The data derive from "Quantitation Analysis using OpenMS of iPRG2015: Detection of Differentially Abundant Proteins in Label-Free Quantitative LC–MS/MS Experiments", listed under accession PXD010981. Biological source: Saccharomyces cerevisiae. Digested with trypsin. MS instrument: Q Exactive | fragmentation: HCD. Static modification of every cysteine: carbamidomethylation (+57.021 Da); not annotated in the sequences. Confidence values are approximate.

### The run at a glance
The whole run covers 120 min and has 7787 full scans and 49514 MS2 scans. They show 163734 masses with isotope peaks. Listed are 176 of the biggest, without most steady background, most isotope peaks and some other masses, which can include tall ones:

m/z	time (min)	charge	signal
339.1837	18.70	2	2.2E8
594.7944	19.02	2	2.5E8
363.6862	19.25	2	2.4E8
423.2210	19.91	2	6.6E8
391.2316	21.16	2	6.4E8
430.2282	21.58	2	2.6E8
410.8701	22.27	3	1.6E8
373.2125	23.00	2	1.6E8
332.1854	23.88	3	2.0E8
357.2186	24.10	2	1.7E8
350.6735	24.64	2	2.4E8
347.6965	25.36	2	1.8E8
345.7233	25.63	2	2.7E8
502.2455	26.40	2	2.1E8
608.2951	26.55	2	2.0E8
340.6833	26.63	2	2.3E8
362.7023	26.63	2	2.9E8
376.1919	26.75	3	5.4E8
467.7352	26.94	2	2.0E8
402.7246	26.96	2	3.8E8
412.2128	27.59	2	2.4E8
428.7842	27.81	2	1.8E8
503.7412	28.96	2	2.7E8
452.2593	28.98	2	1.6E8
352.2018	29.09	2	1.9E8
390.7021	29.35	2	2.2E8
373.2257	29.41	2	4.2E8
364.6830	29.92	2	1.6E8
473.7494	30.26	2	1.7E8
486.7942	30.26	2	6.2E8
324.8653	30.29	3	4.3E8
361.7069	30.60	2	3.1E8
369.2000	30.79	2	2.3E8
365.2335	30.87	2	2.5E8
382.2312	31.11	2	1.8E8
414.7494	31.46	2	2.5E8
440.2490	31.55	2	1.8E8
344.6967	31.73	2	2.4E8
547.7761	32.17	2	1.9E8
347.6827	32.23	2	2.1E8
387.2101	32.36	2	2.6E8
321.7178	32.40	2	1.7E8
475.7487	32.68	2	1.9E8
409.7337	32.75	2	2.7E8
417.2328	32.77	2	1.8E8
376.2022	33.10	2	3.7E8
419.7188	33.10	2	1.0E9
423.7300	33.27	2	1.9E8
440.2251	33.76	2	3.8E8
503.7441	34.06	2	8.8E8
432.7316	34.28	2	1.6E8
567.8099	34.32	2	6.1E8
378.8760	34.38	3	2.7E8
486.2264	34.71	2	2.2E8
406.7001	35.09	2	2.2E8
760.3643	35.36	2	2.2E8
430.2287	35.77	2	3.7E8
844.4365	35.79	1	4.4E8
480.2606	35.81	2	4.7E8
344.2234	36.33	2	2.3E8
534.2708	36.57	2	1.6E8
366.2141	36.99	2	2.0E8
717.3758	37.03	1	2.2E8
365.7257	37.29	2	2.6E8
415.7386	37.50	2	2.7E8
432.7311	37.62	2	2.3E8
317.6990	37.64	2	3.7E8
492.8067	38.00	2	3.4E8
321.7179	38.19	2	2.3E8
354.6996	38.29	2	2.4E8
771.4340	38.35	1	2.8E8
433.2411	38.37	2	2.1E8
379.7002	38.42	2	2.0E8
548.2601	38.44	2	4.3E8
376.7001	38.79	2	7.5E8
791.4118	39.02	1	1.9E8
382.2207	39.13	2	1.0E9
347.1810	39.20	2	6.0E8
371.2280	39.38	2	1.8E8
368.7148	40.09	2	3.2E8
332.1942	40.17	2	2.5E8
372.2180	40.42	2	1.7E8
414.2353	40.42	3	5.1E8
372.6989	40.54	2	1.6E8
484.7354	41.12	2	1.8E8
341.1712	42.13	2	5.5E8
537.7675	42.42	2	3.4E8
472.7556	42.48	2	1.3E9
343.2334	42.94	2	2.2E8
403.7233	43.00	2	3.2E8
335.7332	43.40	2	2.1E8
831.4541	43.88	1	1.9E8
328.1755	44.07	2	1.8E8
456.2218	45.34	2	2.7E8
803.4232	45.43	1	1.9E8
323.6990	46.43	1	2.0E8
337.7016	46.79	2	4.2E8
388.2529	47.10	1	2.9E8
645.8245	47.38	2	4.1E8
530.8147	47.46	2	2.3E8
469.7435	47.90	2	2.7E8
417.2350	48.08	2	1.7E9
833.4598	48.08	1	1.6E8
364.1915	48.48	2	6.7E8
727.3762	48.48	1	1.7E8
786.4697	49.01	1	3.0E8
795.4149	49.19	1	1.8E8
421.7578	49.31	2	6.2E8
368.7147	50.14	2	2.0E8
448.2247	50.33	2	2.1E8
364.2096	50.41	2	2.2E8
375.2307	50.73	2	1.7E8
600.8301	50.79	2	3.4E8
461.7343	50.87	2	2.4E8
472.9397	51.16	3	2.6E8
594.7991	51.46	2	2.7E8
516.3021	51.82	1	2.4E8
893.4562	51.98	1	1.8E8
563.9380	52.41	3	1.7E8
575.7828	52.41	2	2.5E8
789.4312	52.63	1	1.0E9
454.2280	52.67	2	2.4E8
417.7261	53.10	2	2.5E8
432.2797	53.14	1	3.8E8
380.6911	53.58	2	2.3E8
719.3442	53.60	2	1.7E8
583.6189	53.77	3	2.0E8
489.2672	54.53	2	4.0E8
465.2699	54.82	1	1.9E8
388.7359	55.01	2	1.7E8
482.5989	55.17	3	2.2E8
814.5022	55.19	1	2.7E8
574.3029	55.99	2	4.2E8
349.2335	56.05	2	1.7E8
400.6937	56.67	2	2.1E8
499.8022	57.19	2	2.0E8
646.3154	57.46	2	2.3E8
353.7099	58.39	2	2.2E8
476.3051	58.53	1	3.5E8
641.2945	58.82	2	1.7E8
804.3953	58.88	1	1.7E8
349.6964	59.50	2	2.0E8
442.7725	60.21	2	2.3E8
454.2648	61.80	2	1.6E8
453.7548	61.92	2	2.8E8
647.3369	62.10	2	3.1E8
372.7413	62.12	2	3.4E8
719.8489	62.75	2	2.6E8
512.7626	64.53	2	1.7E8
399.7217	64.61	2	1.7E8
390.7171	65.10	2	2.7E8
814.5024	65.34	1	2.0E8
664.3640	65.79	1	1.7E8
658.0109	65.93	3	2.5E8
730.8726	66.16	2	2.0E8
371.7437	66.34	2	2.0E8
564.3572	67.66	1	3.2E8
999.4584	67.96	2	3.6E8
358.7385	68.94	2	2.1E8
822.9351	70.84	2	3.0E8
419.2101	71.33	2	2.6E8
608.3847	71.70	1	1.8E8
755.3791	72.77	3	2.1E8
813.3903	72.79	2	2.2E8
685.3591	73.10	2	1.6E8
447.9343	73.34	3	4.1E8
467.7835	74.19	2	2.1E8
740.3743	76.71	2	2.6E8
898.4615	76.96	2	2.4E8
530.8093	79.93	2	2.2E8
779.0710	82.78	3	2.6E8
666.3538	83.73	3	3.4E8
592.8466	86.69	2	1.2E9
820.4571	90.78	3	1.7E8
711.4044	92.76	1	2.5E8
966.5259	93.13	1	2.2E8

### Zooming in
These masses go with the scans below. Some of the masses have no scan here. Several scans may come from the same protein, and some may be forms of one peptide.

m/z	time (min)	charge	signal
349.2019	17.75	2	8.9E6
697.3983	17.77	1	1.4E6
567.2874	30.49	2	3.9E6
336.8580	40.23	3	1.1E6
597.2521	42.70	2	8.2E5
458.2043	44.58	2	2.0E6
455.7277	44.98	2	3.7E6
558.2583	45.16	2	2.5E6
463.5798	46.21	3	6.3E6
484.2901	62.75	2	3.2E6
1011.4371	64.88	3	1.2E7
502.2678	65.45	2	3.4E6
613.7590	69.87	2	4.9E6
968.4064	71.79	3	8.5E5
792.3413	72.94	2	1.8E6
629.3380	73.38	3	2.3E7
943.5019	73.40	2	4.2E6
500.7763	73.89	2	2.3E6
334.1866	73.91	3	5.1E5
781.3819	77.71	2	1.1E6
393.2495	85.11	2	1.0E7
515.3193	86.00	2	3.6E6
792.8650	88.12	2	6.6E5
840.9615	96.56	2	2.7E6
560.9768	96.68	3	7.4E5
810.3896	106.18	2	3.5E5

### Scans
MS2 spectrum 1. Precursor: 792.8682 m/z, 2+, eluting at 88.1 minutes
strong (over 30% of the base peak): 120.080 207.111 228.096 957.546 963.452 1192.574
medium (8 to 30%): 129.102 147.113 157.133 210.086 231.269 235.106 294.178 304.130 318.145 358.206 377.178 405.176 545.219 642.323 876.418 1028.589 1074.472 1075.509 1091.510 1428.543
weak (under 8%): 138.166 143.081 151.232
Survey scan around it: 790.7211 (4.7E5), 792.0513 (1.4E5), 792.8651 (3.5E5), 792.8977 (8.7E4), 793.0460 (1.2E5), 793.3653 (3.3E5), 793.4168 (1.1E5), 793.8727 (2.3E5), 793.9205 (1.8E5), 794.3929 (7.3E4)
Assignment: ASSFTQSSFSNFFK, confident
From: Uncharacterized protein YMR124W (YMR124W, P39523)
Explained peaks: 120.080 [Imm-F], 129.102 [y1-H2O], 147.113 [y1], 207.111 [internal-SF-CO], 228.096 [b3-H2O], 235.106 [internal-SF], 294.178 [y2], 377.178 [internal-FTQ], 642.323 [y5], 876.418 [y7], 963.452 [y8], 1074.472 [y9-NH3], 1091.510 [y9], 1192.574 [y10]

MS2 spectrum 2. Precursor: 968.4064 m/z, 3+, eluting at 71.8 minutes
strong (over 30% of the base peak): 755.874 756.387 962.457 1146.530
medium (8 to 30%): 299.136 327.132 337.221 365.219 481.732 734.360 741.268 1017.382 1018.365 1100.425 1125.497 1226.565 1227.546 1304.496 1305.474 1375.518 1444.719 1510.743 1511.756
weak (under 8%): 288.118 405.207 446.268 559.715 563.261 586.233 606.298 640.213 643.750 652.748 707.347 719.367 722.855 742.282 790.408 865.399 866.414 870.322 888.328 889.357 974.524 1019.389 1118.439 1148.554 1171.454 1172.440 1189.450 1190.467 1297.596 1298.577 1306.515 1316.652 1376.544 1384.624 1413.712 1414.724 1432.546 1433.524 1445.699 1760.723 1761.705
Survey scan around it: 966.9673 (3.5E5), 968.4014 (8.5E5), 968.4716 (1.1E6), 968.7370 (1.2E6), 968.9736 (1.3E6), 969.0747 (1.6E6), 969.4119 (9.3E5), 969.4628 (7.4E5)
Assignment: [Acetyl]-SDEEHTFETADAGSSATYPMQCSALR, confident
From: Eukaryotic translation initiation factor 5A-1 (HYP2, P23301)
Explained peaks: 288.118 [internal-TAD], 446.268 [y4], 481.732 [y8++], 559.715 [b9++], 563.261 [y9++], 586.233 [b10-H2O++], 606.298 [y5], 640.213 [b5], 643.750 [b11-H2O++], 652.748 [b11++], 734.360 [y6], 741.268 [b6], 865.399 [y7], 870.322 [b7-H2O], 888.328 [b7], 962.457 [y8], 1017.382 [b8], 1100.425 [b9-H2O], 1118.439 [b9], 1125.497 [y9], 1171.454 [b10-H2O], 1189.450 [b10], 1226.565 [y10], 1297.596 [y11], 1304.496 [b11], 1375.518 [b12], 1384.624 [y12], 1432.546 [b13], 1760.723 [b17-H2O]

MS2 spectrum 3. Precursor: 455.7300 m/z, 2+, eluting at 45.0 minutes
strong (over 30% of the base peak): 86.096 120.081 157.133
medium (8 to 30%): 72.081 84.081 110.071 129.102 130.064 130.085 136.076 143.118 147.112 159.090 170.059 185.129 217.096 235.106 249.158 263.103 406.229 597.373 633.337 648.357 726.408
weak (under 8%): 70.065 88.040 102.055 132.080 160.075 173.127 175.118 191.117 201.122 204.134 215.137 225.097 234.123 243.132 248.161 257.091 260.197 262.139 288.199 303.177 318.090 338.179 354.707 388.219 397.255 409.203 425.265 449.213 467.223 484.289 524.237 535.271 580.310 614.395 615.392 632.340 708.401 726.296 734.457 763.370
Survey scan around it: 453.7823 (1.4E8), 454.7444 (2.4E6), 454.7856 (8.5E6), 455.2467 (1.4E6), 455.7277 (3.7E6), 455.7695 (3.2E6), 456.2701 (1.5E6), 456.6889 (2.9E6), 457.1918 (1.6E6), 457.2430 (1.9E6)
Assignment: FDLEGTTK, confident
From: ISWI chromatin-remodeling complex ATPase ISW1 (ISW1, P38144)
Explained peaks: 84.081 [Imm-K-NH3], 86.096 [Imm-L/I], 88.040 [Imm-D], 102.055 [Imm-E], 120.081 [Imm-F], 129.102 [y1-H2O], 130.085 [y1-NH3], 147.112 [y1], 235.106 [a2], 248.161 [y2], 263.103 [b2], 388.219 [y4-H2O], 406.229 [y4], 535.271 [y5], 648.357 [y6]

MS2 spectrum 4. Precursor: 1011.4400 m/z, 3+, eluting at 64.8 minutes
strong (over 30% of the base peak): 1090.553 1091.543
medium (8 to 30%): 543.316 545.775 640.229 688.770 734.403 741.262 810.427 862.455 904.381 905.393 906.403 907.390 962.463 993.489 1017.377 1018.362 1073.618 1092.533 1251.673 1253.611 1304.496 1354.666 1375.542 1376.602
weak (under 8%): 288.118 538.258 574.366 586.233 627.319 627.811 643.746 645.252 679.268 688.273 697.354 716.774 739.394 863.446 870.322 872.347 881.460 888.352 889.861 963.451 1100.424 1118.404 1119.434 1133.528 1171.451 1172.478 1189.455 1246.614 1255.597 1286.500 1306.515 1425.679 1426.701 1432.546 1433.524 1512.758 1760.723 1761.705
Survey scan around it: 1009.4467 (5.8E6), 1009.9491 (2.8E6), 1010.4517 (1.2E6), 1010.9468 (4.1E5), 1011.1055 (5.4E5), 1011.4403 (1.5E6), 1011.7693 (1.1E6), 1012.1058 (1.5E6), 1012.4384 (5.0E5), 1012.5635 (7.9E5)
Assignment: [Carbamyl]-SDEEHTFETADAGSSATYPMQCSALRK, possible
From: Eukaryotic translation initiation factor 5A-1 (HYP2, P23301), if the peptide is right
Explained peaks: 288.118 [internal-TAD], 545.775 [y9++], 574.366 [y5], 627.319 [y10++], 688.770 [b12++], 734.403 [y6], 862.455 [y7], 993.489 [y8], 1018.362 [b8], 1090.553 [y9], 1119.434 [b9], 1253.611 [y10], 1354.666 [y11], 1425.679 [y12], 1433.524 [b13], 1512.758 [y13], 1761.705 [b17-H2O]

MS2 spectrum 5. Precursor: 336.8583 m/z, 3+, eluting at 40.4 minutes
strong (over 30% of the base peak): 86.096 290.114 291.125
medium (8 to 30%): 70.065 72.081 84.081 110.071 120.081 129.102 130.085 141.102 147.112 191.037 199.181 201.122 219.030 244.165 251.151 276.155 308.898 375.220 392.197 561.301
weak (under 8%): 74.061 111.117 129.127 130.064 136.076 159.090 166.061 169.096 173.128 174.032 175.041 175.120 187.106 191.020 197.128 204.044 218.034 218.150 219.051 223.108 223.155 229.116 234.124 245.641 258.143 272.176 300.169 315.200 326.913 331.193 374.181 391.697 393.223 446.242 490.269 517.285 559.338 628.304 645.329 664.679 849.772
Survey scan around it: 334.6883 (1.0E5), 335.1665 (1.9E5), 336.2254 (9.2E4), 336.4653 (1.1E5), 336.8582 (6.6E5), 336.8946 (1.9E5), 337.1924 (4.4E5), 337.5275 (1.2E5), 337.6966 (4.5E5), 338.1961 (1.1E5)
Assignment: LLHQWSPK, confident
From: Glutamine-dependent NAD(+) synthetase (QNS1, P38795)
Explained peaks: 70.065 [Imm-P], 74.061 [y1++], 84.081 [Imm-K-NH3], 86.096 [Imm-L/I], 110.071 [Imm-H], 129.102 [y1-H2O], 130.085 [y1-NH3], 147.112 [y1], 159.090 [Imm-W], 199.181 [a2], 244.165 [y2], 331.193 [y3], 391.697 [y6++], 517.285 [y4], 628.304 [y5-NH3], 645.329 [y5]

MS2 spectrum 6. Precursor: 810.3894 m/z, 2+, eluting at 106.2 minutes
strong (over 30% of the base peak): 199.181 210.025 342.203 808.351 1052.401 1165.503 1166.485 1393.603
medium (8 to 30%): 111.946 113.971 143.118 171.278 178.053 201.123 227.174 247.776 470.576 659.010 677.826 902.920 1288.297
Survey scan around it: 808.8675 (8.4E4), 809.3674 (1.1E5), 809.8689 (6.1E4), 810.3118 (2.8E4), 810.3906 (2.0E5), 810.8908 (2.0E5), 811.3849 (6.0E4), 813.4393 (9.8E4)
Assignment: LLDILEDYCYFR, probable
From: ISWI chromatin-remodeling complex ATPase ISW1 (ISW1, P38144) (or a close relative)
Explained peaks: 199.181 [a2], 227.174 [b2], 342.203 [b3], 808.351 [y5], 1052.401 [y7], 1165.503 [y8], 1393.603 [y10]

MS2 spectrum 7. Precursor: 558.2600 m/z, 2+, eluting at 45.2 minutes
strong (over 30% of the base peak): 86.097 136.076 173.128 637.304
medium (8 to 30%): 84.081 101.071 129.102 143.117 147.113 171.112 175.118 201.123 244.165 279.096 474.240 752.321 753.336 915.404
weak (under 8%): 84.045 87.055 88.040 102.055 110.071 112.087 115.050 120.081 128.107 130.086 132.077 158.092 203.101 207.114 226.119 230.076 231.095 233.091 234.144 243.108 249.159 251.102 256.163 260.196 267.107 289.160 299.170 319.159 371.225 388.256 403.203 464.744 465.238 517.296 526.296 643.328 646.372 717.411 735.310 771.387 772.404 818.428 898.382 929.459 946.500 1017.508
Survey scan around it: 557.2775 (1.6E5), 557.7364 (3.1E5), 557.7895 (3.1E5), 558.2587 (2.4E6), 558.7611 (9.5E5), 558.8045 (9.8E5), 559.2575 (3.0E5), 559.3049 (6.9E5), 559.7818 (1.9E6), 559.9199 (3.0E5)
Assignment: SLYDYANNR, confident
From: Actin-related protein 4 (ARP4, P80428)
Explained peaks: 86.097 [Imm-L/I], 87.055 [Imm-N], 88.040 [Imm-D], 112.087 [Imm-R-NH3], 136.076 [Imm-Y], 158.092 [y1-NH3], 173.128 [a2], 175.118 [y1], 201.123 [b2], 251.102 [internal-YD-CO], 279.096 [internal-YD], 289.160 [y2], 319.159 [y5++], 403.203 [y3], 474.240 [y4], 637.304 [y5], 735.310 [y6-NH3], 752.321 [y6]

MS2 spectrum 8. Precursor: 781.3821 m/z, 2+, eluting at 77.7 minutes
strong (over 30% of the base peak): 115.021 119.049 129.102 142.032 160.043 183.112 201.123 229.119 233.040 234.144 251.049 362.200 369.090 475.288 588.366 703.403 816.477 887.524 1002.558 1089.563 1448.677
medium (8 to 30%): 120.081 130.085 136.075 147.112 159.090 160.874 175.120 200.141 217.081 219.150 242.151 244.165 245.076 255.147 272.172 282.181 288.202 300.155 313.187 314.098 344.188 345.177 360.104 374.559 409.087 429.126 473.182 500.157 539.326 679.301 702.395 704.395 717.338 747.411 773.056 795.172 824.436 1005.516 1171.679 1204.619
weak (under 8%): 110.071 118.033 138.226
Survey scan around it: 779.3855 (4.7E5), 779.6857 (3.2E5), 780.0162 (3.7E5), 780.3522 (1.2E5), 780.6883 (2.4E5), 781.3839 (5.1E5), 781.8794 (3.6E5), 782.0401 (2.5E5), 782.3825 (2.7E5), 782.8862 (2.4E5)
Assignment: LDEDSDALDLLQSK, confident
From: Ran GTPase-activating protein 1 (RNA1, P11745)
Explained peaks: 129.102 [y1-H2O], 130.085 [y1-NH3], 147.112 [y1], 201.123 [a2], 217.081 [internal-DE-CO], 229.119 [b2], 234.144 [y2], 242.151 [internal-LQ], 245.076 [internal-DE], 300.155 [internal-DAL], 344.188 [y3-H2O], 345.177 [y3-NH3], 360.104 [internal-DED], 362.200 [y3], 473.182 [b4], 475.288 [y4], 588.366 [y5], 703.403 [y6], 816.477 [y7], 887.524 [y8], 1002.558 [y9], 1089.563 [y10], 1204.619 [y11], 1448.677 [y13]

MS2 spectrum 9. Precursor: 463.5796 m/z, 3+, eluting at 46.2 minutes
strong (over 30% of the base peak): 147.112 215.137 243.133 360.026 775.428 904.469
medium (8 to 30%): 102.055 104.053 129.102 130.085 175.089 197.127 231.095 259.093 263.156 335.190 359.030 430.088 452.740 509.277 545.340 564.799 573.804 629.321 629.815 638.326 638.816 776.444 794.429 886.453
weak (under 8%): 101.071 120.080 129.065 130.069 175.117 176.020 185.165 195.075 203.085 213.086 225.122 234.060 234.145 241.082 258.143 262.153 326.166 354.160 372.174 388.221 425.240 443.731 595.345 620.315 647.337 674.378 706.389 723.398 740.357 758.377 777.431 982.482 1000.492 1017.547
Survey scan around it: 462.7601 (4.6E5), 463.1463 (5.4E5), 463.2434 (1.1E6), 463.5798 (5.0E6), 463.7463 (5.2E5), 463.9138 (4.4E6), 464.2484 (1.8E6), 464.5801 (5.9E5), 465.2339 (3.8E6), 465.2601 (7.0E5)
Assignment: LEEIETERLEK, confident
From: Ran GTPase-activating protein 1 (RNA1, P11745)
Explained peaks: 102.055 [Imm-E], 129.102 [y1-H2O], 130.069 [y2-NH3++], 130.085 [y1-NH3], 147.112 [y1], 213.086 [internal-ET-H2O], 215.137 [a2], 225.122 [b2-H2O], 231.095 [internal-ET], 241.082 [internal-EE-H2O], 243.133 [b2], 258.143 [y2-H2O], 259.093 [internal-EE], 354.160 [b3-H2O], 372.174 [b3], 388.221 [y6++], 443.731 [y7-H2O++], 452.740 [y7++], 509.277 [y8++], 545.340 [y4], 564.799 [y9-H2O++], 573.804 [y9++], 629.321 [y10-H2O++], 629.815 [y10-NH3++], 638.326 [y10++], 674.378 [y5], 775.428 [y6], 886.453 [y7-H2O], 904.469 [y7], 982.482 [b8-H2O], 1000.492 [b8], 1017.547 [y8]

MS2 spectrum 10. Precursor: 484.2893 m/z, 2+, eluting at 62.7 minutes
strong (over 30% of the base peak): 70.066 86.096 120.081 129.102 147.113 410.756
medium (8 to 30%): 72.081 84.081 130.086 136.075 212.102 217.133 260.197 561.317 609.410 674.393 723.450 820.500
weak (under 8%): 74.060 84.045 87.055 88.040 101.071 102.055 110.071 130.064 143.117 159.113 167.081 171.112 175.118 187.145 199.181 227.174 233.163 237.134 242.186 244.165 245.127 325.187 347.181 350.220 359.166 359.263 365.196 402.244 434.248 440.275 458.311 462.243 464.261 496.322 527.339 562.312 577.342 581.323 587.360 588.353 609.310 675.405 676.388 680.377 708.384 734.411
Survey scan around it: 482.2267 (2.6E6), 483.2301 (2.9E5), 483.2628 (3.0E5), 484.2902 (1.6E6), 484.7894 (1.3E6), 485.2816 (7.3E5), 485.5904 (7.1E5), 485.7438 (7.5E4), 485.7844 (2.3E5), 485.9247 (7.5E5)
Assignment: FPNLHVLK, confident
From: Ran GTPase-activating protein 1 (RNA1, P11745)
Explained peaks: 70.066 [Imm-P], 72.081 [Imm-V], 84.081 [Imm-K-NH3], 86.096 [Imm-L/I], 87.055 [Imm-N], 110.071 [Imm-H], 120.081 [Imm-F], 129.102 [y1-H2O], 130.086 [y1-NH3], 147.113 [y1], 212.102 [internal-PN], 217.133 [a2], 237.134 [internal-HV], 242.186 [y2-H2O], 245.127 [b2], 260.197 [y2], 325.187 [internal-PNL], 350.220 [internal-LHV], 359.166 [b3], 359.263 [y3], 402.244 [y7-NH3++], 410.756 [y7++], 462.243 [internal-PNLH], 464.261 [internal-NLHV], 496.322 [y4], 609.310 [b5], 609.410 [y5], 674.393 [internal-PNLHVL], 708.384 [b6], 723.450 [y6], 820.500 [y7]

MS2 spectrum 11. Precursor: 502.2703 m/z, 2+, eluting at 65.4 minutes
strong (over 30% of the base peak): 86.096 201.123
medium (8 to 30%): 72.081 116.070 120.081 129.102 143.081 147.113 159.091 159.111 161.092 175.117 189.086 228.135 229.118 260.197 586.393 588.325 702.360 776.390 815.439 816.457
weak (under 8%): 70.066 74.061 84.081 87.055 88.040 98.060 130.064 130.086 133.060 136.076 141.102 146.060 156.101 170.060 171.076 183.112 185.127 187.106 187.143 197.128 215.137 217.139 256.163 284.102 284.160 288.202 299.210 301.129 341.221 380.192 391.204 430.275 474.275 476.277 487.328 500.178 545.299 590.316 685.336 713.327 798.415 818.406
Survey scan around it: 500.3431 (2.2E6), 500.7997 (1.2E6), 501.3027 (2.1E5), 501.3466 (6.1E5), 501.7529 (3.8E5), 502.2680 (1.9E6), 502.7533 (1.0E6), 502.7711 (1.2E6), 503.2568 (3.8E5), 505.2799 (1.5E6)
Assignment: STLNNWLR, confident
From: ISWI chromatin-remodeling complex ATPase ISW1 (ISW1, P38144)
Explained peaks: 74.061 [Imm-T], 86.096 [Imm-L/I], 87.055 [Imm-N], 159.091 [Imm-W], 161.092 [a2], 171.076 [b2-H2O], 175.117 [y1], 189.086 [b2], 284.160 [b3-H2O], 288.202 [y2], 474.275 [y3], 588.325 [y4], 685.336 [y5-NH3], 702.360 [y5], 798.415 [y6-NH3], 815.439 [y6]

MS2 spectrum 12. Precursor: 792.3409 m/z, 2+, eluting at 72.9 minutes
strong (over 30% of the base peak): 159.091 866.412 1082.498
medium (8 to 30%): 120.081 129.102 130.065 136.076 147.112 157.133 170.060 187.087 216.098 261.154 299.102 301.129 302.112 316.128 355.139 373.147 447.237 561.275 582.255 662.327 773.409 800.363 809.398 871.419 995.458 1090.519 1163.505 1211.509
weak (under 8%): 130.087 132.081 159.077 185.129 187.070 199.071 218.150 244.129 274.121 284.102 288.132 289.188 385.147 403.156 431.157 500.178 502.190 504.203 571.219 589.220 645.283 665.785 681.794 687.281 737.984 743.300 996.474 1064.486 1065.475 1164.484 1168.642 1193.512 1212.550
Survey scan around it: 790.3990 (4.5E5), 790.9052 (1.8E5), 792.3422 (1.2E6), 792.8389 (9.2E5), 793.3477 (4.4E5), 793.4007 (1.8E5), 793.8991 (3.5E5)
Assignment: ADWESEGFTNWNK, confident
From: ISWI chromatin-remodeling complex ATPase ISW1 (ISW1, P38144)
Explained peaks: 120.081 [Imm-F], 129.102 [y1-H2O], 130.087 [y1-NH3], 147.112 [y1], 159.077 [a2], 159.091 [Imm-W], 187.070 [b2], 216.098 [internal-TN], 244.129 [y2-NH3], 261.154 [y2], 288.132 [internal-WE-CO], 301.129 [internal-NW], 302.112 [internal-DW], 316.128 [internal-WE], 355.139 [b3-H2O], 373.147 [b3], 385.147 [internal-WES-H2O], 403.156 [internal-WES], 431.157 [internal-DWE], 447.237 [y3], 502.190 [b4], 561.275 [y4], 571.219 [b5-H2O], 589.220 [b5], 662.327 [y5], 809.398 [y6], 866.412 [y7], 995.458 [y8], 1064.486 [y9-H2O], 1065.475 [y9-NH3], 1082.498 [y9], 1193.512 [y10-H2O], 1211.509 [y10]

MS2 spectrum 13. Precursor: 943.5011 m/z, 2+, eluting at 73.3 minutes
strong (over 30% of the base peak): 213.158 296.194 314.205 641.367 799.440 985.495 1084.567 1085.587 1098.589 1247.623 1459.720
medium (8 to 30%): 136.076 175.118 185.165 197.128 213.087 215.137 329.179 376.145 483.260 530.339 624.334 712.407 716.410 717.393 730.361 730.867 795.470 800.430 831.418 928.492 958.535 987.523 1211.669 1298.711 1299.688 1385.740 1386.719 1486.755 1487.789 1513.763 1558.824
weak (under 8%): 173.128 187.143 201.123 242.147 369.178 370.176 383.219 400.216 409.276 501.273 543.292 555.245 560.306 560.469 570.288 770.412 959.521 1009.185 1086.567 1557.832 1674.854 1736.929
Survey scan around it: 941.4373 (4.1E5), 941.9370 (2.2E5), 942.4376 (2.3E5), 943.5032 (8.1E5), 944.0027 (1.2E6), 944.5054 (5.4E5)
Assignment: SLQATSSILGESAPQLQR, confident
From: Fork head protein homolog 1 (FKH1, P40466)
Explained peaks: 173.128 [a2], 175.118 [y1], 201.123 [b2], 296.194 [internal-SIL-H2O], 314.205 [internal-SIL], 329.179 [b3], 400.216 [b4], 483.260 [b5-H2O], 501.273 [b5], 570.288 [b6-H2O], 624.334 [y5-NH3], 641.367 [y5], 712.407 [y6], 770.412 [b8-H2O], 799.440 [y7], 928.492 [y8], 958.535 [b10], 985.495 [y9], 1098.589 [y10], 1211.669 [y11], 1298.711 [y12], 1385.740 [y13], 1557.832 [y15], 1558.824 [y15 iso1]

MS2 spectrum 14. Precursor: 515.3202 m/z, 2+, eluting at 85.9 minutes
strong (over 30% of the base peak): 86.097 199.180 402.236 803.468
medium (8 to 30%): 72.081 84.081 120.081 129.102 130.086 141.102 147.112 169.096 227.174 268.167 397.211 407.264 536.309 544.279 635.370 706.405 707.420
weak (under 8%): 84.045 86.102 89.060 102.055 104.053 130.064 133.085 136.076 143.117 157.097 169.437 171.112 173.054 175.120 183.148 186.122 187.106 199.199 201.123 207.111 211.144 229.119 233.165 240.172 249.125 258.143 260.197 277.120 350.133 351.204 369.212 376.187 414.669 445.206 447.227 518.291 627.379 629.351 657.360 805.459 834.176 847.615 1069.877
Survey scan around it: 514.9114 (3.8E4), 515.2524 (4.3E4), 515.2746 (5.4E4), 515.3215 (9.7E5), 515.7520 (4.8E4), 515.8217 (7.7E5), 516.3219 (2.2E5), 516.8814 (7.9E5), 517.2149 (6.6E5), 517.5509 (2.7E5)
Assignment: LLPAVEFIK, confident
From: Chromatin structure-remodeling complex subunit RSC9 (RSC9, Q03124)
Explained peaks: 72.081 [Imm-V], 84.045 [Imm-E-H2O], 84.081 [Imm-K-NH3], 86.097 [Imm-L/I], 102.055 [Imm-E], 120.081 [Imm-F], 129.102 [y1-H2O], 130.086 [y1-NH3], 141.102 [internal-PA-CO], 143.117 [internal-AV-CO], 147.112 [y1], 169.096 [internal-PA], 171.112 [internal-AV], 183.148 [internal-LP-CO], 199.180 [a2], 201.123 [internal-VE-CO], 211.144 [internal-LP], 227.174 [b2], 229.119 [internal-VE], 249.125 [internal-EF-CO], 260.197 [y2], 268.167 [internal-PAV], 277.120 [internal-EF], 376.187 [internal-VEF], 402.236 [y7++], 407.264 [y3], 518.291 [y4-H2O], 536.309 [y4], 544.279 [internal-PAVEF], 635.370 [y5], 657.360 [internal-PAVEFI], 706.405 [y6], 803.468 [y7]

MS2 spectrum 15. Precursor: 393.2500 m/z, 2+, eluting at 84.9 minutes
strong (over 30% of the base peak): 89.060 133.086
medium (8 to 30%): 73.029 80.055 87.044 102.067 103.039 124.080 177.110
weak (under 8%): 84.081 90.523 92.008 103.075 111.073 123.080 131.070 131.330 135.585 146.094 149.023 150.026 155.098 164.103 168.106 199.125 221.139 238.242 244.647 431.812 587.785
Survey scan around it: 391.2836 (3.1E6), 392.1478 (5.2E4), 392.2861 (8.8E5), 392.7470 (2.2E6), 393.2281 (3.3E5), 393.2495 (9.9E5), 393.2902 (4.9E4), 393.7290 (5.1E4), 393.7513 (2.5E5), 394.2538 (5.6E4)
Assignment: no reliable match

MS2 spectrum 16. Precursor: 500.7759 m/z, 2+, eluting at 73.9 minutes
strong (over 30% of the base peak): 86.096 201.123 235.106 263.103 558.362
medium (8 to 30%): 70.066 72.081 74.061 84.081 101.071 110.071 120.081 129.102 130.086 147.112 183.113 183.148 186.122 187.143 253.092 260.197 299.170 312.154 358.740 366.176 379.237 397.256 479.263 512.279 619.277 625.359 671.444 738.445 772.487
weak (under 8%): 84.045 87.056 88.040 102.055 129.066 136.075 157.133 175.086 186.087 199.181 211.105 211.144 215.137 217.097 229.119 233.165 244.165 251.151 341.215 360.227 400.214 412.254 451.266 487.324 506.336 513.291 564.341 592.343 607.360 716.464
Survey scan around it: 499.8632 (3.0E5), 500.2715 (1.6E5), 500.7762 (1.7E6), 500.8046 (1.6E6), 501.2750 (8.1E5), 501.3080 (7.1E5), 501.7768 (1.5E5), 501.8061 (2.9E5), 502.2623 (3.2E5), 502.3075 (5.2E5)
Assignment: DFLLDHLK, confident
From: [NU+] prion formation protein 1 (NEW1, Q08972)
Explained peaks: 84.081 [Imm-K-NH3], 86.096 [Imm-L/I], 88.040 [a1], 110.071 [Imm-H], 120.081 [Imm-F], 129.102 [y1-H2O], 130.086 [y1-NH3], 147.112 [y1], 235.106 [a2], 251.151 [internal-HL], 253.092 [internal-DH], 260.197 [y2], 263.103 [b2], 366.176 [internal-LDH], 397.256 [y3], 479.263 [internal-LLDH], 512.279 [y4], 607.360 [y5-H2O], 625.359 [y5], 738.445 [y6]
Likely interfering peptide: EVTIANIIK (2+), giving 229.119 [b2], 487.324 [y4], 558.362 [y5], 671.444 [y6], 772.487 [y7]

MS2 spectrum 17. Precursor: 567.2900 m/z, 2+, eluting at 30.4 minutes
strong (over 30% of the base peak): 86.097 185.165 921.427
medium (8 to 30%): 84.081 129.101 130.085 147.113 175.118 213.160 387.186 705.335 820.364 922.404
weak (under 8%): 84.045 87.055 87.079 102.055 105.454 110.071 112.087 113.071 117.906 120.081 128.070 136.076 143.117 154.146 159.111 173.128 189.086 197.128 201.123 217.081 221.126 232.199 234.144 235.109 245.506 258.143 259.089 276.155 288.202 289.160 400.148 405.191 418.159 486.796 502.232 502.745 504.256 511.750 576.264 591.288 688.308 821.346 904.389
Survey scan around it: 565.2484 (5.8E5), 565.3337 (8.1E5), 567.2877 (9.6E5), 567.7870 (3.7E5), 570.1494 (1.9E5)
Assignment: LVTDNSVEEK, probable
From: ISWI chromatin-remodeling complex ATPase ISW1 (ISW1, P38144)
Explained peaks: 84.045 [Imm-E-H2O], 84.081 [Imm-K-NH3], 86.097 [Imm-L/I], 87.055 [Imm-N], 102.055 [Imm-E], 129.101 [y1-H2O], 130.085 [y1-NH3], 147.113 [y1], 173.128 [internal-VT-CO], 185.165 [a2], 189.086 [internal-TD-CO], 201.123 [internal-VT], 213.160 [b2], 217.081 [internal-TD], 258.143 [y2-H2O], 259.089 [internal-EE], 276.155 [y2], 387.186 [y3-H2O], 405.191 [y3], 502.232 [y9-NH3++], 591.288 [y5], 688.308 [y6-NH3], 705.335 [y6], 820.364 [y7], 904.389 [y8-NH3], 921.427 [y8]

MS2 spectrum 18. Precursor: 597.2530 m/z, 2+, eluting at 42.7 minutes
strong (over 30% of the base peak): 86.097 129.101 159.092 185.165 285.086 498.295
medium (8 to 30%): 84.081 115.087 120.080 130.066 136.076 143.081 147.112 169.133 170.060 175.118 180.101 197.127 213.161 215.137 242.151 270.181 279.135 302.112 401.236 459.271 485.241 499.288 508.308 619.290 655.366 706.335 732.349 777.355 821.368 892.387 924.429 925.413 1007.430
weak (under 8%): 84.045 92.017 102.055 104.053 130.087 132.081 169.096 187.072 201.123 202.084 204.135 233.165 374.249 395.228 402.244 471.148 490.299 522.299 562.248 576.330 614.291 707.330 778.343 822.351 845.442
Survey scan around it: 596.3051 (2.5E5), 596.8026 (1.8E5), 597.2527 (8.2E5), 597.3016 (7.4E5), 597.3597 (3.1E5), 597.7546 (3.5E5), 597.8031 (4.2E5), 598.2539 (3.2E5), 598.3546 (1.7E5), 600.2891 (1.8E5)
Assignment: WDADSCGGGLR, confident
From: Mannan endo-1,6-alpha-mannosidase DCW1 (DCW1, P36091)
Explained peaks: 86.097 [Imm-L/I], 159.092 [Imm-W], 175.118 [y1], 302.112 [b2], 402.244 [y4], 459.271 [y5], 619.290 [y6], 706.335 [y7], 821.368 [y8], 892.387 [y9], 1007.430 [y10]

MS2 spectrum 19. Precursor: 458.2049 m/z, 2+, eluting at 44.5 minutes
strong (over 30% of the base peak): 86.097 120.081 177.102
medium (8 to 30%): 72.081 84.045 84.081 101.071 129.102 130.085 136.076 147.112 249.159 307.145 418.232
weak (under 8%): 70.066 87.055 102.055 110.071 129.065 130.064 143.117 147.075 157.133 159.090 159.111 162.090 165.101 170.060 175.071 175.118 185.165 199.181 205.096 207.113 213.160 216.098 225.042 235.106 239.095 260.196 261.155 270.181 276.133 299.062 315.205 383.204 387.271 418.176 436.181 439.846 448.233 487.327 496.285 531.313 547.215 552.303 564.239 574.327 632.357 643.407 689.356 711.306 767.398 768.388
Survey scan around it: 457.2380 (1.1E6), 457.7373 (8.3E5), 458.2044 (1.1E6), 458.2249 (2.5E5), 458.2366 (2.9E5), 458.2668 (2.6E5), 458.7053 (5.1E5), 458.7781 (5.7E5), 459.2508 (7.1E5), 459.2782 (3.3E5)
Assignment: GFFQECK, confident
From: Actin-related protein 4 (ARP4, P80428)
Explained peaks: 84.045 [Imm-E-H2O], 84.081 [Imm-K-NH3], 101.071 [Imm-Q], 102.055 [Imm-E], 120.081 [Imm-F], 129.102 [y1-H2O], 130.085 [y1-NH3], 147.112 [y1], 177.102 [a2], 205.096 [b2], 307.145 [y2], 418.176 [y3-H2O], 436.181 [y3], 547.215 [y4-NH3], 564.239 [y4], 711.306 [y5]

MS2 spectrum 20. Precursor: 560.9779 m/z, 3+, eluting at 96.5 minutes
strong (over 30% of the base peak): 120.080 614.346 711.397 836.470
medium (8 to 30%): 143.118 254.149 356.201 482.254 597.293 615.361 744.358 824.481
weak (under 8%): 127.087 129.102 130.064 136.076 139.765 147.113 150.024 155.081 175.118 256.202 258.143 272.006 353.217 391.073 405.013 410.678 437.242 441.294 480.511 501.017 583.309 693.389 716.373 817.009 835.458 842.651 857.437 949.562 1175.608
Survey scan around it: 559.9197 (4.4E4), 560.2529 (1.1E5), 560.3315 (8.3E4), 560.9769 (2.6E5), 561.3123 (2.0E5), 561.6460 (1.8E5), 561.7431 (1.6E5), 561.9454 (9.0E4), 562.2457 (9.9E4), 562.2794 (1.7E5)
Assignment: PGVVEDFILPPEIQK, confident
From: Glutamine-dependent NAD(+) synthetase (QNS1, P38795)
Explained peaks: 120.080 [Imm-F], 127.087 [a2], 129.102 [y1-H2O], 147.113 [y1], 155.081 [b2], 254.149 [b3], 258.143 [y2-NH3], 353.217 [b4], 356.201 [y6++], 482.254 [b5], 597.293 [b6], 614.346 [y5], 693.389 [y6-H2O], 711.397 [y6], 744.358 [b7], 824.481 [y7], 857.437 [b8]

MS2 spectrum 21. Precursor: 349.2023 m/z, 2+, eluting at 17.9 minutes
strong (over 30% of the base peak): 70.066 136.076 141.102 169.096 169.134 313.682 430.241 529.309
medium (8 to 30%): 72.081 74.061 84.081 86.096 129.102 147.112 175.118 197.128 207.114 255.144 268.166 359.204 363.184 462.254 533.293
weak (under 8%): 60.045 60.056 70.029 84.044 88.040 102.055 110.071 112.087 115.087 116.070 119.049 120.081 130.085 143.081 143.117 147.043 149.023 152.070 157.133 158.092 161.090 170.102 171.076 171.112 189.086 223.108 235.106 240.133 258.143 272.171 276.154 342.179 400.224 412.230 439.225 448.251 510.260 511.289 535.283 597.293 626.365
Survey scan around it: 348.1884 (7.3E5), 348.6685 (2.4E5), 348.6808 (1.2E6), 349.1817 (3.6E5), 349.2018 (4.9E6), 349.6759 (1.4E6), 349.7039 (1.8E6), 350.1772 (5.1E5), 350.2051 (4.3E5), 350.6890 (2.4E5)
Assignment: APVASPR, confident
From: Protein MRH1 (MRH1, Q12117)
Explained peaks: 60.045 [Imm-S], 70.066 [Imm-P], 72.081 [Imm-V], 112.087 [Imm-R-NH3], 141.102 [a2], 143.117 [internal-VA-CO], 158.092 [y1-NH3], 169.096 [b2], 169.134 [internal-PV-CO], 170.102 [b2 iso1], 171.112 [internal-VA], 175.118 [y1], 197.128 [internal-PV], 207.114 [y4-NH3++], 240.133 [internal-VAS-H2O], 255.144 [y2-NH3], 258.143 [internal-VAS], 268.166 [b3], 272.171 [y2], 313.682 [y6++], 342.179 [y3-NH3], 359.204 [y3], 412.230 [y4-H2O], 430.241 [y4], 511.289 [y5-H2O], 529.309 [y5], 626.365 [y6]

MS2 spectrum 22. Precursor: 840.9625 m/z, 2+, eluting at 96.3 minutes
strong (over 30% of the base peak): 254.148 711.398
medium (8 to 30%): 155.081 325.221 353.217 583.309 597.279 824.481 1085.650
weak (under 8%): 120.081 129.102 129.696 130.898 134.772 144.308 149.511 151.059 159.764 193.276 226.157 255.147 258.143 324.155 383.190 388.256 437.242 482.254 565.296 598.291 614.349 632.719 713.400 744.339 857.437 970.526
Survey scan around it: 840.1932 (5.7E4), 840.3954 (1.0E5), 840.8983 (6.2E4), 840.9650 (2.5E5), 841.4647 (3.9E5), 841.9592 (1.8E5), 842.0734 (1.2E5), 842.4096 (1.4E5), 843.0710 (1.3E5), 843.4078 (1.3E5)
The same neutral mass as scan 20, at another charge and at about the same time. The peaks in common include scan 20's b3, b4, b5, b6, b8, y5, y6 and y7.
Assignment: PGVVEDFILPPEIQK, confident
From: Glutamine-dependent NAD(+) synthetase (QNS1, P38795)
Explained peaks: 120.081 [Imm-F], 129.102 [y1-H2O], 155.081 [b2], 226.157 [a3], 254.148 [b3], 258.143 [y2-NH3], 324.155 [internal-PPE], 325.221 [a4], 353.217 [b4], 388.256 [y3], 482.254 [b5], 565.296 [internal-PPEIQ], 597.279 [b6], 614.349 [y5], 711.398 [y6], 824.481 [y7], 857.437 [b8], 970.526 [b9]

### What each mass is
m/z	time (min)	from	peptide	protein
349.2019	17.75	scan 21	APVASPR	MRH1
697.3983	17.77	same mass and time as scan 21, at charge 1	APVASPR	MRH1
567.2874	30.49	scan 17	LVTDNSVEEK	ISW1
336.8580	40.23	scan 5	LLHQWSPK	QNS1
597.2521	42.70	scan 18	WDADSCGGGLR	DCW1
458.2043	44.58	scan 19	GFFQECK	ARP4
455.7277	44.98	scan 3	FDLEGTTK	ISW1
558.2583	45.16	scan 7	SLYDYANNR	ARP4
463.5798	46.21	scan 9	LEEIETERLEK	RNA1
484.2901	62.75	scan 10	FPNLHVLK	RNA1
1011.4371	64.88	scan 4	[Carbamyl]-SDEEHTFETADAGSSATYPMQCSALRK (uncertain)	HYP2, if the peptide is right
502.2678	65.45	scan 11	STLNNWLR	ISW1
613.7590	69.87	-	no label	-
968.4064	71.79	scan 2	[Acetyl]-SDEEHTFETADAGSSATYPMQCSALR	HYP2
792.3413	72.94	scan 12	ADWESEGFTNWNK	ISW1
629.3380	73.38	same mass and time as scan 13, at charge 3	SLQATSSILGESAPQLQR	FKH1
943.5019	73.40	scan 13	SLQATSSILGESAPQLQR	FKH1
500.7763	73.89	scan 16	DFLLDHLK	NEW1
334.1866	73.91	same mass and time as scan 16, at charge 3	DFLLDHLK	NEW1
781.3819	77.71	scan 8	LDEDSDALDLLQSK	RNA1
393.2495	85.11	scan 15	no label	-
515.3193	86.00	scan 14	LLPAVEFIK	RSC9
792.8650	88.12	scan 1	ASSFTQSSFSNFFK	YMR124W
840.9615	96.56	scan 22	PGVVEDFILPPEIQK	QNS1
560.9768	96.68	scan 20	PGVVEDFILPPEIQK	QNS1
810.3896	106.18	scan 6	LLDILEDYCYFR	ISW1 (or a close relative)

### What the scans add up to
- Scans 3, 6, 11, 12 and 17: 5 peptides of ISWI chromatin-remodeling complex ATPase ISW1 (ISW1, P38144). These scans cover residues 100-107, 255-262, 530-541, 626-635 and 877-889 of its 1129 residues. 1 of the peptides could also come from a close relative.
- Scans 5, 20 and 22: 2 peptides of Glutamine-dependent NAD(+) synthetase (QNS1, P38795). These scans cover residues 135-149 and 625-632 of its 714 residues.
- Scans 7 and 19: 2 peptides of Actin-related protein 4 (ARP4, P80428). These scans cover residues 228-243 of its 489 residues.
- Scans 8, 9 and 10: 3 peptides of Ran GTPase-activating protein 1 (RNA1, P11745). These scans cover residues 289-296, 333-346 and 377-387 of its 407 residues.